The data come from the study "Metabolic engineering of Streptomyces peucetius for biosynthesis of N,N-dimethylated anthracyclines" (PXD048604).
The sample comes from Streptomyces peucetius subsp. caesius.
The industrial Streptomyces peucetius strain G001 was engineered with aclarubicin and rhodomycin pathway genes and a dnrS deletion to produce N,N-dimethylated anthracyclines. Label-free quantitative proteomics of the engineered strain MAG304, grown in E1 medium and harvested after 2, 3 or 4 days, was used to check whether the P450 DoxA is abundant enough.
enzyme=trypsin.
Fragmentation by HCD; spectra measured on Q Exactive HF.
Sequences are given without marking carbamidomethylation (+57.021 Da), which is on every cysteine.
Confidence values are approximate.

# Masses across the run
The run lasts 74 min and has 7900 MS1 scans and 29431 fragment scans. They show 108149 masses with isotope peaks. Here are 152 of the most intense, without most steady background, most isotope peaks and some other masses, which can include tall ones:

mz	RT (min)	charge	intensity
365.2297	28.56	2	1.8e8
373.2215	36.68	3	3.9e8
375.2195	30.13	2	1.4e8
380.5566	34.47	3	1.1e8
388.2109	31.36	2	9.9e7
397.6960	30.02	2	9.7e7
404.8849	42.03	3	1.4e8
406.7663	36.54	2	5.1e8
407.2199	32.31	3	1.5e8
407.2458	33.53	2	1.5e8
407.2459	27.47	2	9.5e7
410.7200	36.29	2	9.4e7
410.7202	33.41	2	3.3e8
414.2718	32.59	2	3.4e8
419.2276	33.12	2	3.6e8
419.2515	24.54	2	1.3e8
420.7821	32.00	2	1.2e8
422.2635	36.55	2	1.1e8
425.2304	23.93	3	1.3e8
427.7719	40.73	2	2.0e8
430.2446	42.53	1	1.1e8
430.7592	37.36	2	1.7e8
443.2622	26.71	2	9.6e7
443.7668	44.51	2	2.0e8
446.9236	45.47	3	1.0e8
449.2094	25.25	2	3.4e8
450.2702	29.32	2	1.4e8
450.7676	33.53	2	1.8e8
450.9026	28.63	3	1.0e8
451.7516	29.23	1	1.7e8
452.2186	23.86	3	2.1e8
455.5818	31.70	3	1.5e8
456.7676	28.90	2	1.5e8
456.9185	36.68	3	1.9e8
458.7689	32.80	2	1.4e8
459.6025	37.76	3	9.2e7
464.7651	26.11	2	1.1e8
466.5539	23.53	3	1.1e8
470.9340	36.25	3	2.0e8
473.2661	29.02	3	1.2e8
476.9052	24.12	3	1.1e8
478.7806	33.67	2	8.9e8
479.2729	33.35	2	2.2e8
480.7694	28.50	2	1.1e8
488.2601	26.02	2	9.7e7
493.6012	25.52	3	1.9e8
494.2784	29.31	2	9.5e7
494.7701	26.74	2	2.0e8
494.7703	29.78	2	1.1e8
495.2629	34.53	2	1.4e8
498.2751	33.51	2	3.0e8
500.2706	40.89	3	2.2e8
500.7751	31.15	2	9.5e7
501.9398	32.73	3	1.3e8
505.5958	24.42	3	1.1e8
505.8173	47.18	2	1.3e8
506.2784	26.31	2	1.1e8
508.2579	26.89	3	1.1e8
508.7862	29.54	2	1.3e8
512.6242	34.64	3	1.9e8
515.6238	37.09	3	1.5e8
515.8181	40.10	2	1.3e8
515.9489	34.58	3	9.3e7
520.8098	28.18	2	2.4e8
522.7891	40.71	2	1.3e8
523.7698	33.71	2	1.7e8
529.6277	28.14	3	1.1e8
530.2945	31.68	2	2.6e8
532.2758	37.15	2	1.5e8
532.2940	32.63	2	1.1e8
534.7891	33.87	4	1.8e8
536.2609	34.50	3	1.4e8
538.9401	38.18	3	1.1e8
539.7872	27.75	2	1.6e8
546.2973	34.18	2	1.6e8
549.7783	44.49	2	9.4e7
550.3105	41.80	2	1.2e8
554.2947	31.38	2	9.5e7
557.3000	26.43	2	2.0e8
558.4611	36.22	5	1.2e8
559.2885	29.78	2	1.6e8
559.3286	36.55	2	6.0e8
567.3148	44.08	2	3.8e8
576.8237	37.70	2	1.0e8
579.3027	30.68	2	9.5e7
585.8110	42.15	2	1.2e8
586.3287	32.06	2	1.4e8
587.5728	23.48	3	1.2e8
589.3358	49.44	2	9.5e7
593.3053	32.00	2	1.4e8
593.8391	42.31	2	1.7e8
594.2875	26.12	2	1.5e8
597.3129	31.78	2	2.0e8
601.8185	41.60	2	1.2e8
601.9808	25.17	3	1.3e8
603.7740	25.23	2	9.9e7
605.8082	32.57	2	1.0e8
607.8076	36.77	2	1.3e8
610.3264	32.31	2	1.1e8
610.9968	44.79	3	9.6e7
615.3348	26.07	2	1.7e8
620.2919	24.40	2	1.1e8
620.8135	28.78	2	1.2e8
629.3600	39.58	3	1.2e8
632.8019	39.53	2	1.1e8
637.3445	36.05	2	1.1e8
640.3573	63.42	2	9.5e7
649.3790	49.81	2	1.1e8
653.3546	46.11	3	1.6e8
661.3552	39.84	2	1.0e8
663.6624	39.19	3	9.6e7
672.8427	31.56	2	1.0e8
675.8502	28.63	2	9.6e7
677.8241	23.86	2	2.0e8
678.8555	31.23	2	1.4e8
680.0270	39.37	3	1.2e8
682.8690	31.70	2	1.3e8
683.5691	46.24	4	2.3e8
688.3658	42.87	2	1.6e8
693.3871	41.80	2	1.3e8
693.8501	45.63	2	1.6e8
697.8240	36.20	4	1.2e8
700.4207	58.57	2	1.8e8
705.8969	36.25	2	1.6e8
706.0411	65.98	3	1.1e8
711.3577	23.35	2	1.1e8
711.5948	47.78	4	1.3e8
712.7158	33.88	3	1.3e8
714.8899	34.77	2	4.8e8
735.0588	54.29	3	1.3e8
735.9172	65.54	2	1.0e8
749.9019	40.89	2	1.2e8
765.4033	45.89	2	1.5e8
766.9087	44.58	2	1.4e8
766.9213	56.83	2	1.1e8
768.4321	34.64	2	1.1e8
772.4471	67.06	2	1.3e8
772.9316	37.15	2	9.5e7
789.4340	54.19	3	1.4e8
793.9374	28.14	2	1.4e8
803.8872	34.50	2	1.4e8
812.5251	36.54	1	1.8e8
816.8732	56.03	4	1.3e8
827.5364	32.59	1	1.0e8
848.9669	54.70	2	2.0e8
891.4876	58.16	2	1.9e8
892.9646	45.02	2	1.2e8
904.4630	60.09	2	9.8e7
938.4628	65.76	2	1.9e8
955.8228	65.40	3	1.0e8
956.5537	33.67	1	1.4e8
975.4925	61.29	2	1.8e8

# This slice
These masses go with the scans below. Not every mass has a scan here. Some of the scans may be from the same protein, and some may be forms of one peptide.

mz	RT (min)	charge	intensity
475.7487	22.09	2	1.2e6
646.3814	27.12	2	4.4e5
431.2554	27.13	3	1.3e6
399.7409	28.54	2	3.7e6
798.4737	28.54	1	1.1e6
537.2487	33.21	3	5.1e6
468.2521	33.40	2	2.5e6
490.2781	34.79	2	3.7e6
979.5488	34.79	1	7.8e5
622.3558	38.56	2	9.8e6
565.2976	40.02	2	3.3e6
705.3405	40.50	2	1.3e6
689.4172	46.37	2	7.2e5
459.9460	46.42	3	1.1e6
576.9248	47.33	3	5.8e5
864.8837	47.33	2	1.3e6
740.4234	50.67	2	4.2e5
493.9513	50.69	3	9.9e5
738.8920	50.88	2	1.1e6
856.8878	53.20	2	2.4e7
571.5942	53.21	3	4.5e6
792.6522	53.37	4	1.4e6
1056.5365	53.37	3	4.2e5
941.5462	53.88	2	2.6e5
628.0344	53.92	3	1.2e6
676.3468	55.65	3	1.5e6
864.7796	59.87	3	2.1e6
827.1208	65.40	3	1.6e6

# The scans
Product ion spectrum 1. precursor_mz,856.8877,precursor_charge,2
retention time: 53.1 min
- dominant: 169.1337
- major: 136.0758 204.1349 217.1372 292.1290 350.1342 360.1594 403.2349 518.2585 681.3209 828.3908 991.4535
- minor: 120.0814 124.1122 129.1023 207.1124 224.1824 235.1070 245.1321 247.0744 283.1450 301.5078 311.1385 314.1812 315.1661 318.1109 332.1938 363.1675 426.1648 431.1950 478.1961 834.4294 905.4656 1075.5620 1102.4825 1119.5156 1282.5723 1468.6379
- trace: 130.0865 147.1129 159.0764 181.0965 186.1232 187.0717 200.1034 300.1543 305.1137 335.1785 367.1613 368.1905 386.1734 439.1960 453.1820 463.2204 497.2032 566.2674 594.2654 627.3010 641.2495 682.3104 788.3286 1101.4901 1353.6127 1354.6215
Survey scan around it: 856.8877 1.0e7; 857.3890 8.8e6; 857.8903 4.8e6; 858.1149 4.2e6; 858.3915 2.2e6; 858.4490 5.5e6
Leading candidate: LMDAYQYFYDAQGK (prob. 0.99)
Interpreted peaks: 120.08 is immonium F, 129.10 is y1-18, 130.09 is y1-17, 136.08 is immonium Y, 147.11 is y1, 159.08 is internal DA-28, 186.12 is y2-18, 187.07 is internal DA, 200.10 is internal AQ, 204.13 is y2, 207.11 is internal AY-28, 217.14 is a2, 235.11 is internal AY, 245.13 is b2, 247.07 is internal MD, 283.15 is internal YF-28, 292.13 is internal YQ, 311.14 is internal YF, 314.18 is y3-18, 315.17 is y3-17, 318.11 is internal MDA, 332.19 is y3, 350.13 is internal DAY, 360.16 is b3, 363.17 is internal AYQ, 403.23 is y4, 426.16 is internal FYD, 431.20 is b4, 439.20 is internal QYF, 478.20 is internal DAYQ, 497.20 is internal FYDA, 518.26 is y5, 566.27 is a5, 594.27 is b5, 681.32 is y6, 828.39 is y7, 991.45 is y8, 1102.48 is y9-17, 1119.52 is y9, 1282.57 is y10, 1353.61 is y11, 1354.62 is y11 13C, 1468.64 is y12

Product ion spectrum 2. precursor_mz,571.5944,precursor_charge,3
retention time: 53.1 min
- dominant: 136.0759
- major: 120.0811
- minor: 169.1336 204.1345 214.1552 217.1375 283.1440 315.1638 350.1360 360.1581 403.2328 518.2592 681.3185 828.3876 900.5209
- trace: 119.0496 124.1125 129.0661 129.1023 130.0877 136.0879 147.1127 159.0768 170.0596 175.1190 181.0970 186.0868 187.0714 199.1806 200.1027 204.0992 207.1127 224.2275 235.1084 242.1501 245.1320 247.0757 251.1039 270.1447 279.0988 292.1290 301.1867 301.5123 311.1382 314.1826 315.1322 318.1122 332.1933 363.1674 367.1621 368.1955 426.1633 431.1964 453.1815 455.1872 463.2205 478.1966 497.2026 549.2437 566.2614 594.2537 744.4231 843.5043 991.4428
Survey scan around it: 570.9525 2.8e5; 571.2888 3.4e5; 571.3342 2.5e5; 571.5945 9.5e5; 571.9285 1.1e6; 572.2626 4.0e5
Same neutral mass as scan 1, in a different charge state and at about the same time. The peaks in common include that scan's y1, y2, y3, y4, y5, y6, y7 and y8.
Leading candidate: LMDAYQYFYDAQGK (prob. 0.99)
Interpreted peaks: 120.08 is immonium F, 129.10 is y1-18, 130.09 is y1-17, 136.08 is immonium Y, 147.11 is y1, 159.08 is internal DA-28, 186.09 is internal QG, 187.07 is internal DA, 200.10 is internal AQ, 204.13 is y2, 207.11 is internal AY-28, 217.14 is a2, 235.11 is internal AY, 245.13 is b2, 247.08 is internal MD, 251.10 is internal YD-28, 279.10 is internal YD, 283.14 is internal YF-28, 292.13 is internal YQ, 311.14 is internal YF, 314.18 is y3-18, 315.13 is internal DAQ, 315.16 is y3-17, 318.11 is internal MDA, 332.19 is y3, 350.14 is internal DAY, 360.16 is b3, 363.17 is internal AYQ, 403.23 is y4, 426.16 is internal FYD, 431.20 is b4, 478.20 is internal DAYQ, 497.20 is internal FYDA, 518.26 is y5, 566.26 is a5, 594.25 is b5, 681.32 is y6, 828.39 is y7, 991.44 is y8

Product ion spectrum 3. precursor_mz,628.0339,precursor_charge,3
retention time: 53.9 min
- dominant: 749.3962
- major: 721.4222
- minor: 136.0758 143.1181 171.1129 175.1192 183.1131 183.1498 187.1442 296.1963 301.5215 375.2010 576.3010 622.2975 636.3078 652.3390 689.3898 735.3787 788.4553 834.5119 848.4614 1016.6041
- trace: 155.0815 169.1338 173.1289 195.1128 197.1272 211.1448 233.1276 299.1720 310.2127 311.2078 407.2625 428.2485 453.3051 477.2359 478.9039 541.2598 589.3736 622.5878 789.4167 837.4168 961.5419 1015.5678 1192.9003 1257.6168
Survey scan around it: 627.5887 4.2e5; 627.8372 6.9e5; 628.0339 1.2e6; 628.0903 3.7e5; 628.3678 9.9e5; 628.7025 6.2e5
Leading candidate: KLGEPPVIVTVPGSGYRI (prob. 0.90)
From: Response regulator transcription factor (OGH68_27980, A0ABY6IFG8)
Interpreted peaks: 136.08 is immonium Y, 143.12 is internal LG-28, 155.08 is internal PG, 169.13 is internal PV-28, 171.11 is internal LG, 195.11 is internal PP, 197.13 is internal PV, 310.21 is internal PVI, 375.20 is y7^2, 407.26 is internal PPVI, 428.25 is b4, 652.34 is y6, 721.42 is b7, 749.40 is y7, 834.51 is b8, 848.46 is y8, 1016.60 is b10-18

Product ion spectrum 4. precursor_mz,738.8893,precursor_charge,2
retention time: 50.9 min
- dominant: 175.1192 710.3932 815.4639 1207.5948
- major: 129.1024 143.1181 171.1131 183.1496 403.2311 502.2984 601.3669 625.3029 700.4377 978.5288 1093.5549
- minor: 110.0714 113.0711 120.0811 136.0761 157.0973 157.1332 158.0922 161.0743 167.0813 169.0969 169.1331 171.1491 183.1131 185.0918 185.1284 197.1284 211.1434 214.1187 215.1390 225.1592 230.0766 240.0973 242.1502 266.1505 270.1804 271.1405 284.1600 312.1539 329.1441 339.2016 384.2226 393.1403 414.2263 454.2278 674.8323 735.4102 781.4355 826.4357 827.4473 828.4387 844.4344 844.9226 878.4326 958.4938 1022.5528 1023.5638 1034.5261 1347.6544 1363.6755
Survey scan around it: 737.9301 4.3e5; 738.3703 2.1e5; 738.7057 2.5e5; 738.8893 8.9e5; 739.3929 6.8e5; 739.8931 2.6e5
Leading candidate: IGVNDYDVVVLDR (prob. 0.99)
From: Response regulator transcription factor (OGH68_27980, A0ABY6IFG8)
Interpreted peaks: 129.10 is internal GV-28, 136.08 is immonium Y, 143.12 is a2, 157.10 is internal GV, 158.09 is y1-17, 171.11 is b2, 175.12 is y1, 214.12 is internal VN, 230.08 is internal ND, 270.18 is b3, 271.14 is internal GVN, 329.14 is internal VND, 384.22 is b4, 393.14 is internal NDY, 403.23 is y3, 502.30 is y4, 601.37 is y5, 700.44 is y6, 815.46 is y7, 978.53 is y8, 1093.55 is y9, 1207.59 is y10, 1363.68 is y12

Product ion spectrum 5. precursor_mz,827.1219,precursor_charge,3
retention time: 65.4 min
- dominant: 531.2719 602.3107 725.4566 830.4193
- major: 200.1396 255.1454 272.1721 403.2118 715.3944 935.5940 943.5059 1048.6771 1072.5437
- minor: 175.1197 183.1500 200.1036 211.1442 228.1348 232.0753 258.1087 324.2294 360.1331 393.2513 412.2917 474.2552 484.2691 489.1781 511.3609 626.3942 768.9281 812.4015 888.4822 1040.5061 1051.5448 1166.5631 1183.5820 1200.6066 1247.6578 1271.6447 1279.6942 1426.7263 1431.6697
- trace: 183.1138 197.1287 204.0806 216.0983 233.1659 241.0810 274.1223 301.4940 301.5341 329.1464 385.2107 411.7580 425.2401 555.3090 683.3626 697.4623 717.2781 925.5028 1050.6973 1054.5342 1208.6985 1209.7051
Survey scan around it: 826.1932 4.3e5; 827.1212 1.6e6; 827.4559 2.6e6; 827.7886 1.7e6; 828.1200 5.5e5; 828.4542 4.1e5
Leading candidate: KLGIVDVPLICAQELDIAGAMPR (prob. 0.99)
Interpreted peaks: 175.12 is y1, 183.15 is internal PL-28, 197.13 is internal VP, 200.10 is internal AQ, 204.08 is internal CA-28, 211.14 is internal PL, 232.08 is internal CA, 255.15 is y2-17, 258.11 is internal QE, 272.17 is y2, 274.12 is internal IC, 324.23 is internal PLI, 329.15 is internal AQE, 360.13 is internal CAQ, 385.21 is internal GIVD, 403.21 is y3, 411.76 is b8^2, 412.29 is b4, 425.24 is internal DVPL, 474.26 is y4, 489.18 is internal CAQE, 511.36 is b5, 531.27 is y5, 602.31 is y6, 626.39 is b6, 697.46 is a7, 715.39 is y7, 725.46 is b7, 768.93 is b14^2, 812.40 is y8-18, 830.42 is y8, 925.50 is y9-18, 935.59 is b9, 943.51 is y9, 1048.68 is b10, 1054.53 is y10-18, 1072.54 is y10, 1183.58 is y11-17, 1200.61 is y11, 1208.70 is b11, 1209.71 is b11 13C, 1271.64 is y12, 1431.67 is y13

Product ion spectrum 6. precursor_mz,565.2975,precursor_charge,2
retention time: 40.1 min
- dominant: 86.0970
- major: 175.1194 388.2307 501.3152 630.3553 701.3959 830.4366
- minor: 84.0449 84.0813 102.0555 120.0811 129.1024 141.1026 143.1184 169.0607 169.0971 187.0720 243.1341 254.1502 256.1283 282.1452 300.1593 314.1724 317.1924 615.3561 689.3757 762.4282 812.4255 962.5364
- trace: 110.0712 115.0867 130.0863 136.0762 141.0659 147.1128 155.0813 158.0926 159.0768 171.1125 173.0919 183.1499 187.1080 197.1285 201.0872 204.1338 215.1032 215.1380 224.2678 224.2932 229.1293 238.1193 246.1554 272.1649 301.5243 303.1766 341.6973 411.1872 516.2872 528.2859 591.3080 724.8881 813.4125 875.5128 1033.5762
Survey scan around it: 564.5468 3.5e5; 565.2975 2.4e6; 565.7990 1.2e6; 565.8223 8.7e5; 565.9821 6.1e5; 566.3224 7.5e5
Leading candidate: EGLEAELAAAR (prob. 0.99)
Interpreted peaks: 84.04 is immonium E-18, 86.10 is immonium L/I, 102.06 is a1, 143.12 is internal GL-28, 158.09 is y1-17, 159.08 is a2, 169.06 is b2-18, 171.11 is internal GL, 173.09 is internal EA-28, 175.12 is y1, 187.07 is b2, 201.09 is internal EA, 215.14 is internal LE-28, 229.13 is y2-17, 243.13 is internal LE, 246.16 is y2, 272.16 is a3, 282.15 is b3-18, 300.16 is b3, 314.17 is internal LEA, 317.19 is y3, 388.23 is y4, 411.19 is b4-18, 501.32 is y5, 630.36 is y6, 701.40 is y7, 812.43 is y8-18, 830.44 is y8

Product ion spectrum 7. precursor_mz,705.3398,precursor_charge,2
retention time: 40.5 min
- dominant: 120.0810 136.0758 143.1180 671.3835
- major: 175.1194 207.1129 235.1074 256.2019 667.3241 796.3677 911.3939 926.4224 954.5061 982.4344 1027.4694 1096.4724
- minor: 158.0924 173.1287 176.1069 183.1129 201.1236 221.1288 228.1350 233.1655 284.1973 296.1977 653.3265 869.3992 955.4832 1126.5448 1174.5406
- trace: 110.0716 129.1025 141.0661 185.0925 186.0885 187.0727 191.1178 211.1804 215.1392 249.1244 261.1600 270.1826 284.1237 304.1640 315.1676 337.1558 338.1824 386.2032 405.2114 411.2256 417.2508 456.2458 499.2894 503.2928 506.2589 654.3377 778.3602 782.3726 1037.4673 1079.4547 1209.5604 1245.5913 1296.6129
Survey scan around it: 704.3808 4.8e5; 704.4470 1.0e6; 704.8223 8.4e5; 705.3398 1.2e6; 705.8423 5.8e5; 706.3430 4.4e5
Leading candidate: LSLNADEPTMYR (prob. 0.99)
Interpreted peaks: 136.08 is immonium Y, 158.09 is y1-17, 173.13 is a2, 175.12 is y1, 183.11 is b2-18, 201.12 is b2, 296.20 is b3-18, 315.17 is internal SLN, 338.18 is y2, 386.20 is internal SLNA, 411.23 is b4-17, 499.29 is b5, 667.32 is y5, 778.36 is y6-18, 796.37 is y6, 911.39 is y7, 982.43 is y8, 1079.45 is y9-17, 1096.47 is y9, 1209.56 is y10
Further peaks fit a co-eluting peptide: YAFTGSEFTTER, charge 2, m/z 704.82; its peaks: 235.11 is b2, 304.16 is y2, 405.21 is y3, 506.26 is y4, 653.33 is y5, 782.37 is y6, 869.40 is y7, 926.42 is y8, 1027.47 is y9, 1174.54 is y10

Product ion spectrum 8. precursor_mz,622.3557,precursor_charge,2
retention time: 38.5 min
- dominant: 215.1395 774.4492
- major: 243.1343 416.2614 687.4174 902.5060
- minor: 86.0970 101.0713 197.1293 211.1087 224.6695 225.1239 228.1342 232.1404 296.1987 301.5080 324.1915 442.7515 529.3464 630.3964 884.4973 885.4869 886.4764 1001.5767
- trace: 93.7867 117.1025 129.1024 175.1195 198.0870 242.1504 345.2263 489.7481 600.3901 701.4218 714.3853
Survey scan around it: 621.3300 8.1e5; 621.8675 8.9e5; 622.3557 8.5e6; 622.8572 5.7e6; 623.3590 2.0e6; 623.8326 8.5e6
Leading candidate: ELVQSGTIAIGR (prob. 0.99)
From: Acetolactate synthase small subunit (ilvN, A0ABY6ICI3)
Interpreted peaks: 86.10 is immonium L/I, 101.07 is immonium Q, 175.12 is y1, 215.14 is a2, 225.12 is b2-18, 228.13 is internal VQ, 232.14 is y2, 242.15 is internal AIG, 243.13 is b2, 324.19 is b3-18, 345.23 is y3, 416.26 is y4, 442.75 is y9-18^2, 529.35 is y5, 630.40 is y6, 687.42 is y7, 774.45 is y8, 884.50 is y9-18, 885.49 is y9-17, 902.51 is y9, 1001.58 is y10

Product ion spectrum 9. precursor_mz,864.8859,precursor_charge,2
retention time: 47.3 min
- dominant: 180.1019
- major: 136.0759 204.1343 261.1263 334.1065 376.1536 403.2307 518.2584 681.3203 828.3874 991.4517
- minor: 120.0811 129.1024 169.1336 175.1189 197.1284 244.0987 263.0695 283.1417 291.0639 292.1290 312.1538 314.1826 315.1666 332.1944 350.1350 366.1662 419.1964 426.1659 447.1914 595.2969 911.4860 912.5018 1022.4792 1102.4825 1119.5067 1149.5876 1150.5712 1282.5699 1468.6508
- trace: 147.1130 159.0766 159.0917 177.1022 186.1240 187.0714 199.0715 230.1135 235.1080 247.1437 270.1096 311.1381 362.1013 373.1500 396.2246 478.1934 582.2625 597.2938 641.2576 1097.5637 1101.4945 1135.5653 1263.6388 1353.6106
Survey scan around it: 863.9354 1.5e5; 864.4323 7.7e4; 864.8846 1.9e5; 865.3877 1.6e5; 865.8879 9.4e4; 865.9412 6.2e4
Compared with scan 2, the neutral mass is about 16.00 Da heavier. Shared peaks include scan 2's y1, y2, y3, y4, y5, y6, y7 and y8. Moved by the same mass: scan 2's b2 to 261.13, b3 to 376.15, b4 to 447.19.
Leading candidate: LM[Oxidation]DAYQYFYDAQGK (prob. 0.99)
Interpreted peaks: 120.08 is immonium F, 129.10 is y1-18, 136.08 is immonium Y, 147.11 is y1, 159.08 is internal DA-28, 186.12 is y2-18, 187.07 is internal DA, 197.13 is b2-64, 204.13 is y2, 235.11 is internal AY, 261.13 is b2, 263.07 is internal M[Oxidation]D, 283.14 is internal YF-28, 292.13 is internal YQ, 311.14 is internal YF, 312.15 is b3-64, 314.18 is y3-18, 315.17 is y3-17, 332.19 is y3, 334.11 is internal M[Oxidation]DA, 350.14 is internal DAY, 376.15 is b3, 403.23 is y4, 419.20 is a4, 426.17 is internal FYD, 447.19 is b4, 478.19 is internal DAYQ, 518.26 is y5, 681.32 is y6, 828.39 is y7, 991.45 is y8, 1101.49 is y9-18, 1102.48 is y9-17, 1119.51 is y9, 1282.57 is y10, 1353.61 is y11, 1468.65 is y12

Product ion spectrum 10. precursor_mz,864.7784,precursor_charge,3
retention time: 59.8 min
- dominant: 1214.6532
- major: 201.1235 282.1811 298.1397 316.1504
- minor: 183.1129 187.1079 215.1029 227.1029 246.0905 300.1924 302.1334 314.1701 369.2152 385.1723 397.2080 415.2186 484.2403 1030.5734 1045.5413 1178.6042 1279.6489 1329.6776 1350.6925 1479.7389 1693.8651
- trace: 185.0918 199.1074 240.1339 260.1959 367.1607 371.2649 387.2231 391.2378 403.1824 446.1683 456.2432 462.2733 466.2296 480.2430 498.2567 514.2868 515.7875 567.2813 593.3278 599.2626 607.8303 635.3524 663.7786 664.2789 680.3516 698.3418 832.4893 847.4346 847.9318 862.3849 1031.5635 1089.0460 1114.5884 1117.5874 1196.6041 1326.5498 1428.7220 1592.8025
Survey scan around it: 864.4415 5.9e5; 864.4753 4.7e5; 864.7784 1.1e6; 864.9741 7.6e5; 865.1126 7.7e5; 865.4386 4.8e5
Leading candidate: TVDVSPEAVTIEATGSSDKLEAMLK isolated at M+1 (prob. 0.99)
From: Acetolactate synthase small subunit (ilvN, A0ABY6ICI3)
Interpreted peaks: 183.11 is b2-18, 185.09 is internal SP, 187.11 is internal VS, 199.11 is internal PE-28, 201.12 is b2, 215.10 is internal VD, 227.10 is internal PE, 260.20 is y2, 298.14 is b3-18, 302.13 is internal DVS, 314.17 is internal VDV, 316.15 is b3, 385.17 is internal SPEA, 387.22 is a4, 391.24 is y3, 397.21 is b4-18, 415.22 is b4, 462.27 is y4, 484.24 is b5-18, 498.26 is internal PEAVT, 832.49 is y7, 847.43 is y16^2, 847.93 is y16^2 13C, 1045.54 is y20^2, 1089.05 is y21^2, 1178.60 is y11, 1279.65 is y12, 1350.69 is y13, 1479.74 is y14, 1592.80 is y15, 1693.87 is y16

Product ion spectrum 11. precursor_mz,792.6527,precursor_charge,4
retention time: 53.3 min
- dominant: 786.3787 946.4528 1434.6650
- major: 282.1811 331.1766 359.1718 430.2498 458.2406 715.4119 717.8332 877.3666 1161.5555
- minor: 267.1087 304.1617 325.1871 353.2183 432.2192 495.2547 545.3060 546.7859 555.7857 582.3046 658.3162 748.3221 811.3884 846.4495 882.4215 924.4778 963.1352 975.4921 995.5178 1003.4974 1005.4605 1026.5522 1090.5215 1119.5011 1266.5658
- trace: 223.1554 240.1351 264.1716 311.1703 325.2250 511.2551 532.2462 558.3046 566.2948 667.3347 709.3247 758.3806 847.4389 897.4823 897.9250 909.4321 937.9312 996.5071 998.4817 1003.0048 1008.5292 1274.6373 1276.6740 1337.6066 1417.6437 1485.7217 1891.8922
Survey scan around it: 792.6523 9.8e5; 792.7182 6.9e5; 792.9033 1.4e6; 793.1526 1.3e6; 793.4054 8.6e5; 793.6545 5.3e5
Leading candidate: APLAGTVTSVEHIPGGFVPAFNKESENNER (prob. 0.99)
Interpreted peaks: 264.17 is b3-18, 267.11 is internal EH, 282.18 is b3, 304.16 is y2, 325.19 is internal IPGG, 325.23 is a4, 353.22 is b4, 359.17 is internal PGGF, 458.24 is internal PGGFV, 532.25 is y4, 558.30 is internal PAFNK, 582.30 is b12^2, 709.32 is y12-17^2, 717.83 is y12^2, 748.32 is y6, 877.37 is y7, 897.93 is y16^2, 937.93 is y17-17^2, 946.45 is y17^2, 998.48 is b29^3, 1005.46 is y8, 1008.53 is b11-18, 1026.55 is b11, 1119.50 is y9, 1266.57 is y10, 1276.67 is b13, 1337.61 is y11, 1417.64 is y12-17, 1434.67 is y12, 1891.89 is y17

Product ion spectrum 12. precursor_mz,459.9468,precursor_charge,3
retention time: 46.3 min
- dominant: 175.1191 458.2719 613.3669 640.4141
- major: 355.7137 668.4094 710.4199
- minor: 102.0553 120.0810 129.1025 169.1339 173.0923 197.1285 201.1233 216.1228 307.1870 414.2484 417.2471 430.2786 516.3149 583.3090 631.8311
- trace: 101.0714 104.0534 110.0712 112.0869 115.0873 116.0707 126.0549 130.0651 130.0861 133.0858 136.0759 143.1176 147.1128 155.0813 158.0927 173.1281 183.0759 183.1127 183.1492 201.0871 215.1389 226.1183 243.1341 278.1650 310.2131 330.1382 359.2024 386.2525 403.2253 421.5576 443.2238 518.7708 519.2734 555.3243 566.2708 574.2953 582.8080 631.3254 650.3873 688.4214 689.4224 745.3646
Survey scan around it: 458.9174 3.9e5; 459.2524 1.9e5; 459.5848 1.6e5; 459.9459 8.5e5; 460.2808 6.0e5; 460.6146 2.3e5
Leading candidate: RTTVPLPPVLER (prob. 0.99)
From: Response regulator transcription factor (OGH68_27980, A0ABY6IFG8)
Interpreted peaks: 102.06 is immonium E, 112.09 is immonium R-17, 158.09 is y1-17, 169.13 is internal VP-28, 173.13 is internal TV-28, 175.12 is y1, 183.11 is internal TV-18, 197.13 is internal VP, 201.12 is internal TV, 215.14 is internal LE-28, 243.13 is internal LE, 278.17 is b5^2, 307.19 is y5^2, 310.21 is internal VPL, 355.71 is y6^2, 359.20 is b3, 417.25 is y3, 430.28 is a4, 458.27 is b4, 516.31 is y4, 555.32 is b5, 613.37 is y5, 640.41 is a6, 668.41 is b6, 710.42 is y6

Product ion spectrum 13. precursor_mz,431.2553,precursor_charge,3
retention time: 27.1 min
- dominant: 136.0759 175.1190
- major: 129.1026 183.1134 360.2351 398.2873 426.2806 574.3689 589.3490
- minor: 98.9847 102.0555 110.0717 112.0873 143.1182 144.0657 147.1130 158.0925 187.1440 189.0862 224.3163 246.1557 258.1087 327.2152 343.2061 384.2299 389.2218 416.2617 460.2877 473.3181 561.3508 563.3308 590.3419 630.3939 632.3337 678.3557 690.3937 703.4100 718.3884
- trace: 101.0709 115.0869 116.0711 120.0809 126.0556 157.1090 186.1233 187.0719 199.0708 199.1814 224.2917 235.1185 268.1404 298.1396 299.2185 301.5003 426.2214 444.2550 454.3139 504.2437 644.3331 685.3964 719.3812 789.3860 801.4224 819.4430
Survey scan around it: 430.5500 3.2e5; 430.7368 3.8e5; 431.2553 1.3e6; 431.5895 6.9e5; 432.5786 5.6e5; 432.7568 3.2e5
Leading candidate: RGIVYETIGKR (prob. 0.99)
From: ATP synthase subunit a (atpB, A0ABY6IEW8)
Interpreted peaks: 102.06 is immonium E, 112.09 is immonium R-17, 136.08 is immonium Y, 157.11 is y1-18, 158.09 is y1-17, 175.12 is y1, 186.12 is internal GK, 299.22 is a3, 327.22 is b3, 343.21 is y3-17, 360.24 is y3, 398.29 is a4, 426.28 is b4, 473.32 is y4, 561.35 is a5, 574.37 is y5, 589.35 is b5, 685.40 is y6-18, 690.39 is a6, 703.41 is y6, 718.39 is b6, 801.42 is b7-18, 819.44 is b7

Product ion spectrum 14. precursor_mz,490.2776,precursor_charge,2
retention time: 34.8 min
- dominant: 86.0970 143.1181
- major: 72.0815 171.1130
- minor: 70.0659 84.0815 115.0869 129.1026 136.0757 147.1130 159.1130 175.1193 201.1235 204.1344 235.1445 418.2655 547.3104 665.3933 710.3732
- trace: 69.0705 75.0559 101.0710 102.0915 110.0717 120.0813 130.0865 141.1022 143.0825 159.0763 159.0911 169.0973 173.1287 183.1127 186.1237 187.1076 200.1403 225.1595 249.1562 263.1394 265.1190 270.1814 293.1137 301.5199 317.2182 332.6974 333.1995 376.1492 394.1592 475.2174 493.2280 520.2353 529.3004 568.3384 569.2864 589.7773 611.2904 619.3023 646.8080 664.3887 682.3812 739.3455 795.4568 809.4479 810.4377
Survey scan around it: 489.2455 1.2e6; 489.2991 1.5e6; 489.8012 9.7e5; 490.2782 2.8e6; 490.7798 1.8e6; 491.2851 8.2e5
Leading candidate: GIVYETIGK (prob. 0.99)
From: ATP synthase subunit a (atpB, A0ABY6IEW8)
Interpreted peaks: 72.08 is immonium V, 84.08 is immonium K-17, 86.10 is immonium L/I, 129.10 is y1-18, 130.09 is y1-17, 136.08 is immonium Y, 143.12 is a2, 147.11 is y1, 171.11 is b2, 186.12 is y2-18, 187.11 is y2-17, 201.12 is y4-17^2, 204.13 is y2, 235.14 is internal VY-28, 263.14 is internal VY, 265.12 is internal YE-28, 270.18 is b3, 293.11 is internal YE, 317.22 is y3, 376.15 is internal YET-18, 394.16 is internal YET, 418.27 is y4, 493.23 is internal VYET, 529.30 is y5-18, 547.31 is y5, 710.37 is y6, 809.45 is y7

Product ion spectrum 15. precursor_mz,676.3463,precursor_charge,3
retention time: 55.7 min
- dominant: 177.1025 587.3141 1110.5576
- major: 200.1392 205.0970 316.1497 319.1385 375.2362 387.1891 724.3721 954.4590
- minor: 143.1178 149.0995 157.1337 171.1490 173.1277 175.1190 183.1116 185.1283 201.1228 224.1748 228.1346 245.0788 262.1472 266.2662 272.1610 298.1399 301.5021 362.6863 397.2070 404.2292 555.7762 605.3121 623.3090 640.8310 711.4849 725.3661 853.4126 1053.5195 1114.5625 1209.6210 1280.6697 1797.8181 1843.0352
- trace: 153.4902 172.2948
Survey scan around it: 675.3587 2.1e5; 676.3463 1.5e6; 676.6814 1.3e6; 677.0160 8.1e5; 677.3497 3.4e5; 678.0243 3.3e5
Leading candidate: GFNIDSLAVGVTEHPDISR (prob. 0.99)
From: Acetolactate synthase small subunit (ilvN, A0ABY6ICI3)
Interpreted peaks: 157.13 is internal LA-28, 173.13 is internal SL-28, 175.12 is y1, 177.10 is a2, 183.11 is internal SL-18, 185.13 is internal LA, 200.14 is internal NI-28, 201.12 is internal SL, 205.10 is b2, 228.13 is internal NI, 262.15 is y2, 272.16 is internal SLA, 298.14 is internal IDS-18, 316.15 is internal IDS, 319.14 is b3, 362.69 is y6^2, 375.24 is y3, 387.19 is internal DSLA, 555.78 is y10^2, 587.31 is y5, 605.31 is y11^2, 640.83 is y12^2, 724.37 is y6, 853.41 is y7, 954.46 is y8, 1053.52 is y9, 1110.56 is y10, 1209.62 is y11, 1280.67 is y12

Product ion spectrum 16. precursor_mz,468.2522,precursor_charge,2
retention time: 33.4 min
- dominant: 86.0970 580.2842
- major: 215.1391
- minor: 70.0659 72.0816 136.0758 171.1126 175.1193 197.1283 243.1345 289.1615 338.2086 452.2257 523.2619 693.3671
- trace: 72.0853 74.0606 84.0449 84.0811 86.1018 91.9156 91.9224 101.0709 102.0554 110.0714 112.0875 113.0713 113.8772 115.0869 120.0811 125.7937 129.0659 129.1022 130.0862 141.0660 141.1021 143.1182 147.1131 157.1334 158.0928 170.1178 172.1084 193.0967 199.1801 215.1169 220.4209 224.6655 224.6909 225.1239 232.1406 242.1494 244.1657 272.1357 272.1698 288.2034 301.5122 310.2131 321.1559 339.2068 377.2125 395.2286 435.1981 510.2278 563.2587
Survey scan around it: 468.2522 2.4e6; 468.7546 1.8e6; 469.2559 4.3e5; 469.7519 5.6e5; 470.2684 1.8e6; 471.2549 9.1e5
Leading candidate: ELLGAYGGR (prob. 0.99)
From: Metallophosphoesterase (OGH68_18380, A0ABY6ILC0)
Interpreted peaks: 84.04 is immonium E-18, 86.10 is immonium L/I, 101.07 is internal GA-28, 102.06 is a1, 112.09 is immonium R-17, 129.07 is internal GA, 136.08 is immonium Y, 143.12 is internal LG-28, 158.09 is y1-17, 171.11 is internal LG, 175.12 is y1, 215.12 is y2-17, 215.14 is a2, 225.12 is b2-18, 232.14 is y2, 242.15 is internal LGA, 243.13 is b2, 272.14 is y3-17, 289.16 is y3, 338.21 is b3-18, 395.23 is b4-18, 435.20 is y4-17, 452.23 is y4, 523.26 is y5, 563.26 is y6-17, 580.28 is y6, 693.37 is y7

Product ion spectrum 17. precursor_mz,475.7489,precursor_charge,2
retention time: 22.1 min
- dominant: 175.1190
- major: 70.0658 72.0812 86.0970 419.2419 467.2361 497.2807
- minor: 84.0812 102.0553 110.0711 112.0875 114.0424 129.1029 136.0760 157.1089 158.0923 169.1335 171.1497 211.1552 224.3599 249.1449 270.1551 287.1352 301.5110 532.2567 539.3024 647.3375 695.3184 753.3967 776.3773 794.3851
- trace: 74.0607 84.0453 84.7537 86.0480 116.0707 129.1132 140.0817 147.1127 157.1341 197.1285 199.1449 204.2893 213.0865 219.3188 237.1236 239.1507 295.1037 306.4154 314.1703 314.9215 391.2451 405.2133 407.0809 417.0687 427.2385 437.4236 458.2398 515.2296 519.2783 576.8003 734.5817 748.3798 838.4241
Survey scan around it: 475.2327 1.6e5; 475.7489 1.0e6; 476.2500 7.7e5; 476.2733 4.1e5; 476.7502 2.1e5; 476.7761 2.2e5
Leading candidate: RVYPMER (prob. 0.99)
Interpreted peaks: 70.07 is immonium P, 72.08 is immonium V, 84.05 is immonium E-18, 102.06 is immonium E, 112.09 is immonium R-17, 129.11 is a1, 136.08 is immonium Y, 157.11 is y1-18, 158.09 is y1-17, 175.12 is y1, 239.15 is b2-17, 287.14 is y2-17, 391.25 is a3, 419.24 is b3, 467.24 is precursor-17^2, 515.23 is y4-17, 532.26 is y4, 647.34 is b5, 695.32 is y5, 748.38 is a6, 776.38 is b6, 794.39 is y6

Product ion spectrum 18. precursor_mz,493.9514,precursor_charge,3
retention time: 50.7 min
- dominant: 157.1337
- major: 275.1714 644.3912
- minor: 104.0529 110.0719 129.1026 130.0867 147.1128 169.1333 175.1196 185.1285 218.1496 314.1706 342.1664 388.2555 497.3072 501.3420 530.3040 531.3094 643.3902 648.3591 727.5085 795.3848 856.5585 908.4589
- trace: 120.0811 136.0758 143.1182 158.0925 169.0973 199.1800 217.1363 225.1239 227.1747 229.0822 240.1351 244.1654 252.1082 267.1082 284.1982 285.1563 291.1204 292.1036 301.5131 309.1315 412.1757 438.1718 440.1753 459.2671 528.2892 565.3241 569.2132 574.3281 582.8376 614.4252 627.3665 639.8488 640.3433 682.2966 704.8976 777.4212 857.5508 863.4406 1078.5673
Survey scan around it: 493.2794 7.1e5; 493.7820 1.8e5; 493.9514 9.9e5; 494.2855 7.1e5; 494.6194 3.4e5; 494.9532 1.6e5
Leading candidate: ALMGNHELLLLGAK (prob. 0.99)
From: Metallophosphoesterase (OGH68_18380, A0ABY6ILC0)
Interpreted peaks: 104.05 is immonium M, 110.07 is immonium H, 129.10 is y1-18, 130.09 is y1-17, 147.11 is y1, 157.13 is a2, 185.13 is b2, 199.18 is internal LL-28, 218.15 is y2, 227.17 is internal LL, 252.11 is internal NH, 267.11 is internal HE, 275.17 is y3, 284.20 is internal LLG, 309.13 is internal GNH, 388.26 is y4, 438.17 is internal GNHE, 497.31 is y9^2, 501.34 is y5, 574.33 is y11-17^2, 582.84 is y11^2, 614.43 is y6, 639.85 is y12-17^2, 648.36 is y12^2, 704.90 is y13^2, 727.51 is y7, 856.56 is y8

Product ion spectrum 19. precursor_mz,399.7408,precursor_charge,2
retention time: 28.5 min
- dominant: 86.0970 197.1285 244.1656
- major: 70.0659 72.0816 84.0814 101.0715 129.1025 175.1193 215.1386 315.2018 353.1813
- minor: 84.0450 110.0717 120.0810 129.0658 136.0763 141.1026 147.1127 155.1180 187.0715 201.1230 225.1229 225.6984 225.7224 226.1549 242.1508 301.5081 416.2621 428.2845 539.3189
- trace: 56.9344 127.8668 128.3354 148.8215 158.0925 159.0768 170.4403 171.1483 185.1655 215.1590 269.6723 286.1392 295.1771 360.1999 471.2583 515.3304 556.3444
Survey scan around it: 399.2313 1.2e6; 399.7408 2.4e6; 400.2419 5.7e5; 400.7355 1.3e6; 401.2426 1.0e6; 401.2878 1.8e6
Leading candidate: EIQLAPK (prob. 0.98)
From: Response regulator transcription factor (OGH68_27980, A0ABY6IFG8)
Interpreted peaks: 70.07 is immonium P, 84.05 is immonium E-18, 84.08 is immonium K-17, 86.10 is immonium L/I, 101.07 is immonium Q, 129.10 is y1-18, 147.11 is y1, 215.14 is a2, 225.12 is b2-18, 226.15 is y2-18, 242.15 is internal IQ, 244.17 is y2, 315.20 is y3, 353.18 is b3-18, 428.28 is y4, 539.32 is y5-17, 556.34 is y5

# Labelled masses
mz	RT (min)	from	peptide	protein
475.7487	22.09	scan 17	RVYPMER	-
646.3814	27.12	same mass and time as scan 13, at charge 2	RGIVYETIGKR	atpB
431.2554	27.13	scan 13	RGIVYETIGKR	atpB
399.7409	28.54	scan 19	EIQLAPK	Response regulator transcription factor (A0ABY6IFG8)
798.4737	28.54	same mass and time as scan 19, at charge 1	EIQLAPK	Response regulator transcription factor (A0ABY6IFG8)
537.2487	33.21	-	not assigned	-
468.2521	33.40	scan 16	ELLGAYGGR	Metallophosphoesterase (A0ABY6ILC0)
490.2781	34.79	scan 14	GIVYETIGK	atpB
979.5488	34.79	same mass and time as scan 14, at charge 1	GIVYETIGK	atpB
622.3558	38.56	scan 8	ELVQSGTIAIGR	ilvN
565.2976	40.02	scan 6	EGLEAELAAAR	-
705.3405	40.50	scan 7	LSLNADEPTMYR	-
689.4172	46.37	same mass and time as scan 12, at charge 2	RTTVPLPPVLER	Response regulator transcription factor (A0ABY6IFG8)
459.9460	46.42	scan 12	RTTVPLPPVLER	Response regulator transcription factor (A0ABY6IFG8)
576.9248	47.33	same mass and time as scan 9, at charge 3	LM[Oxidation]DAYQYFYDAQGK	-
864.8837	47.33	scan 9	LM[Oxidation]DAYQYFYDAQGK	-
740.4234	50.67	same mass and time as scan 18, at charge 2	ALMGNHELLLLGAK	Metallophosphoesterase (A0ABY6ILC0)
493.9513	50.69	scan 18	ALMGNHELLLLGAK	Metallophosphoesterase (A0ABY6ILC0)
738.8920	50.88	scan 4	IGVNDYDVVVLDR	Response regulator transcription factor (A0ABY6IFG8)
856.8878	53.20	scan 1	LMDAYQYFYDAQGK	-
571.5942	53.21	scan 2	LMDAYQYFYDAQGK	-
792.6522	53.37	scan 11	APLAGTVTSVEHIPGGFVPAFNKESENNER	-
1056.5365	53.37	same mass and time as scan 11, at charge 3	APLAGTVTSVEHIPGGFVPAFNKESENNER	-
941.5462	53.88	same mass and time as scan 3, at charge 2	KLGEPPVIVTVPGSGYRI	Response regulator transcription factor (A0ABY6IFG8)
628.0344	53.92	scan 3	KLGEPPVIVTVPGSGYRI	Response regulator transcription factor (A0ABY6IFG8)
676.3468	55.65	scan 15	GFNIDSLAVGVTEHPDISR	ilvN
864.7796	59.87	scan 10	TVDVSPEAVTIEATGSSDKLEAMLK isolated at M+1	ilvN
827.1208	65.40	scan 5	KLGIVDVPLICAQELDIAGAMPR	-

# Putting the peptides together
- Scans 3, 4, 12 and 19: 4 peptides of Response regulator transcription factor (OGH68_27980, A0ABY6IFG8). These scans cover residues 40-52, 118-129, 147-153 and 200-217 of its 217 residues.
- Scans 8, 10 and 15: 3 peptides of Acetolactate synthase small subunit (ilvN, A0ABY6ICI3). These scans cover residues 28-46, 113-137 and 146-157 of its 174 residues.
- Scans 13 and 14: 2 peptides of ATP synthase subunit a (atpB, A0ABY6IEW8). These scans cover residues 91-101 of its 273 residues.
- Scans 16 and 18: 2 peptides of Metallophosphoesterase (OGH68_18380, A0ABY6ILC0). These scans cover residues 168-181 and 294-302 of its 364 residues.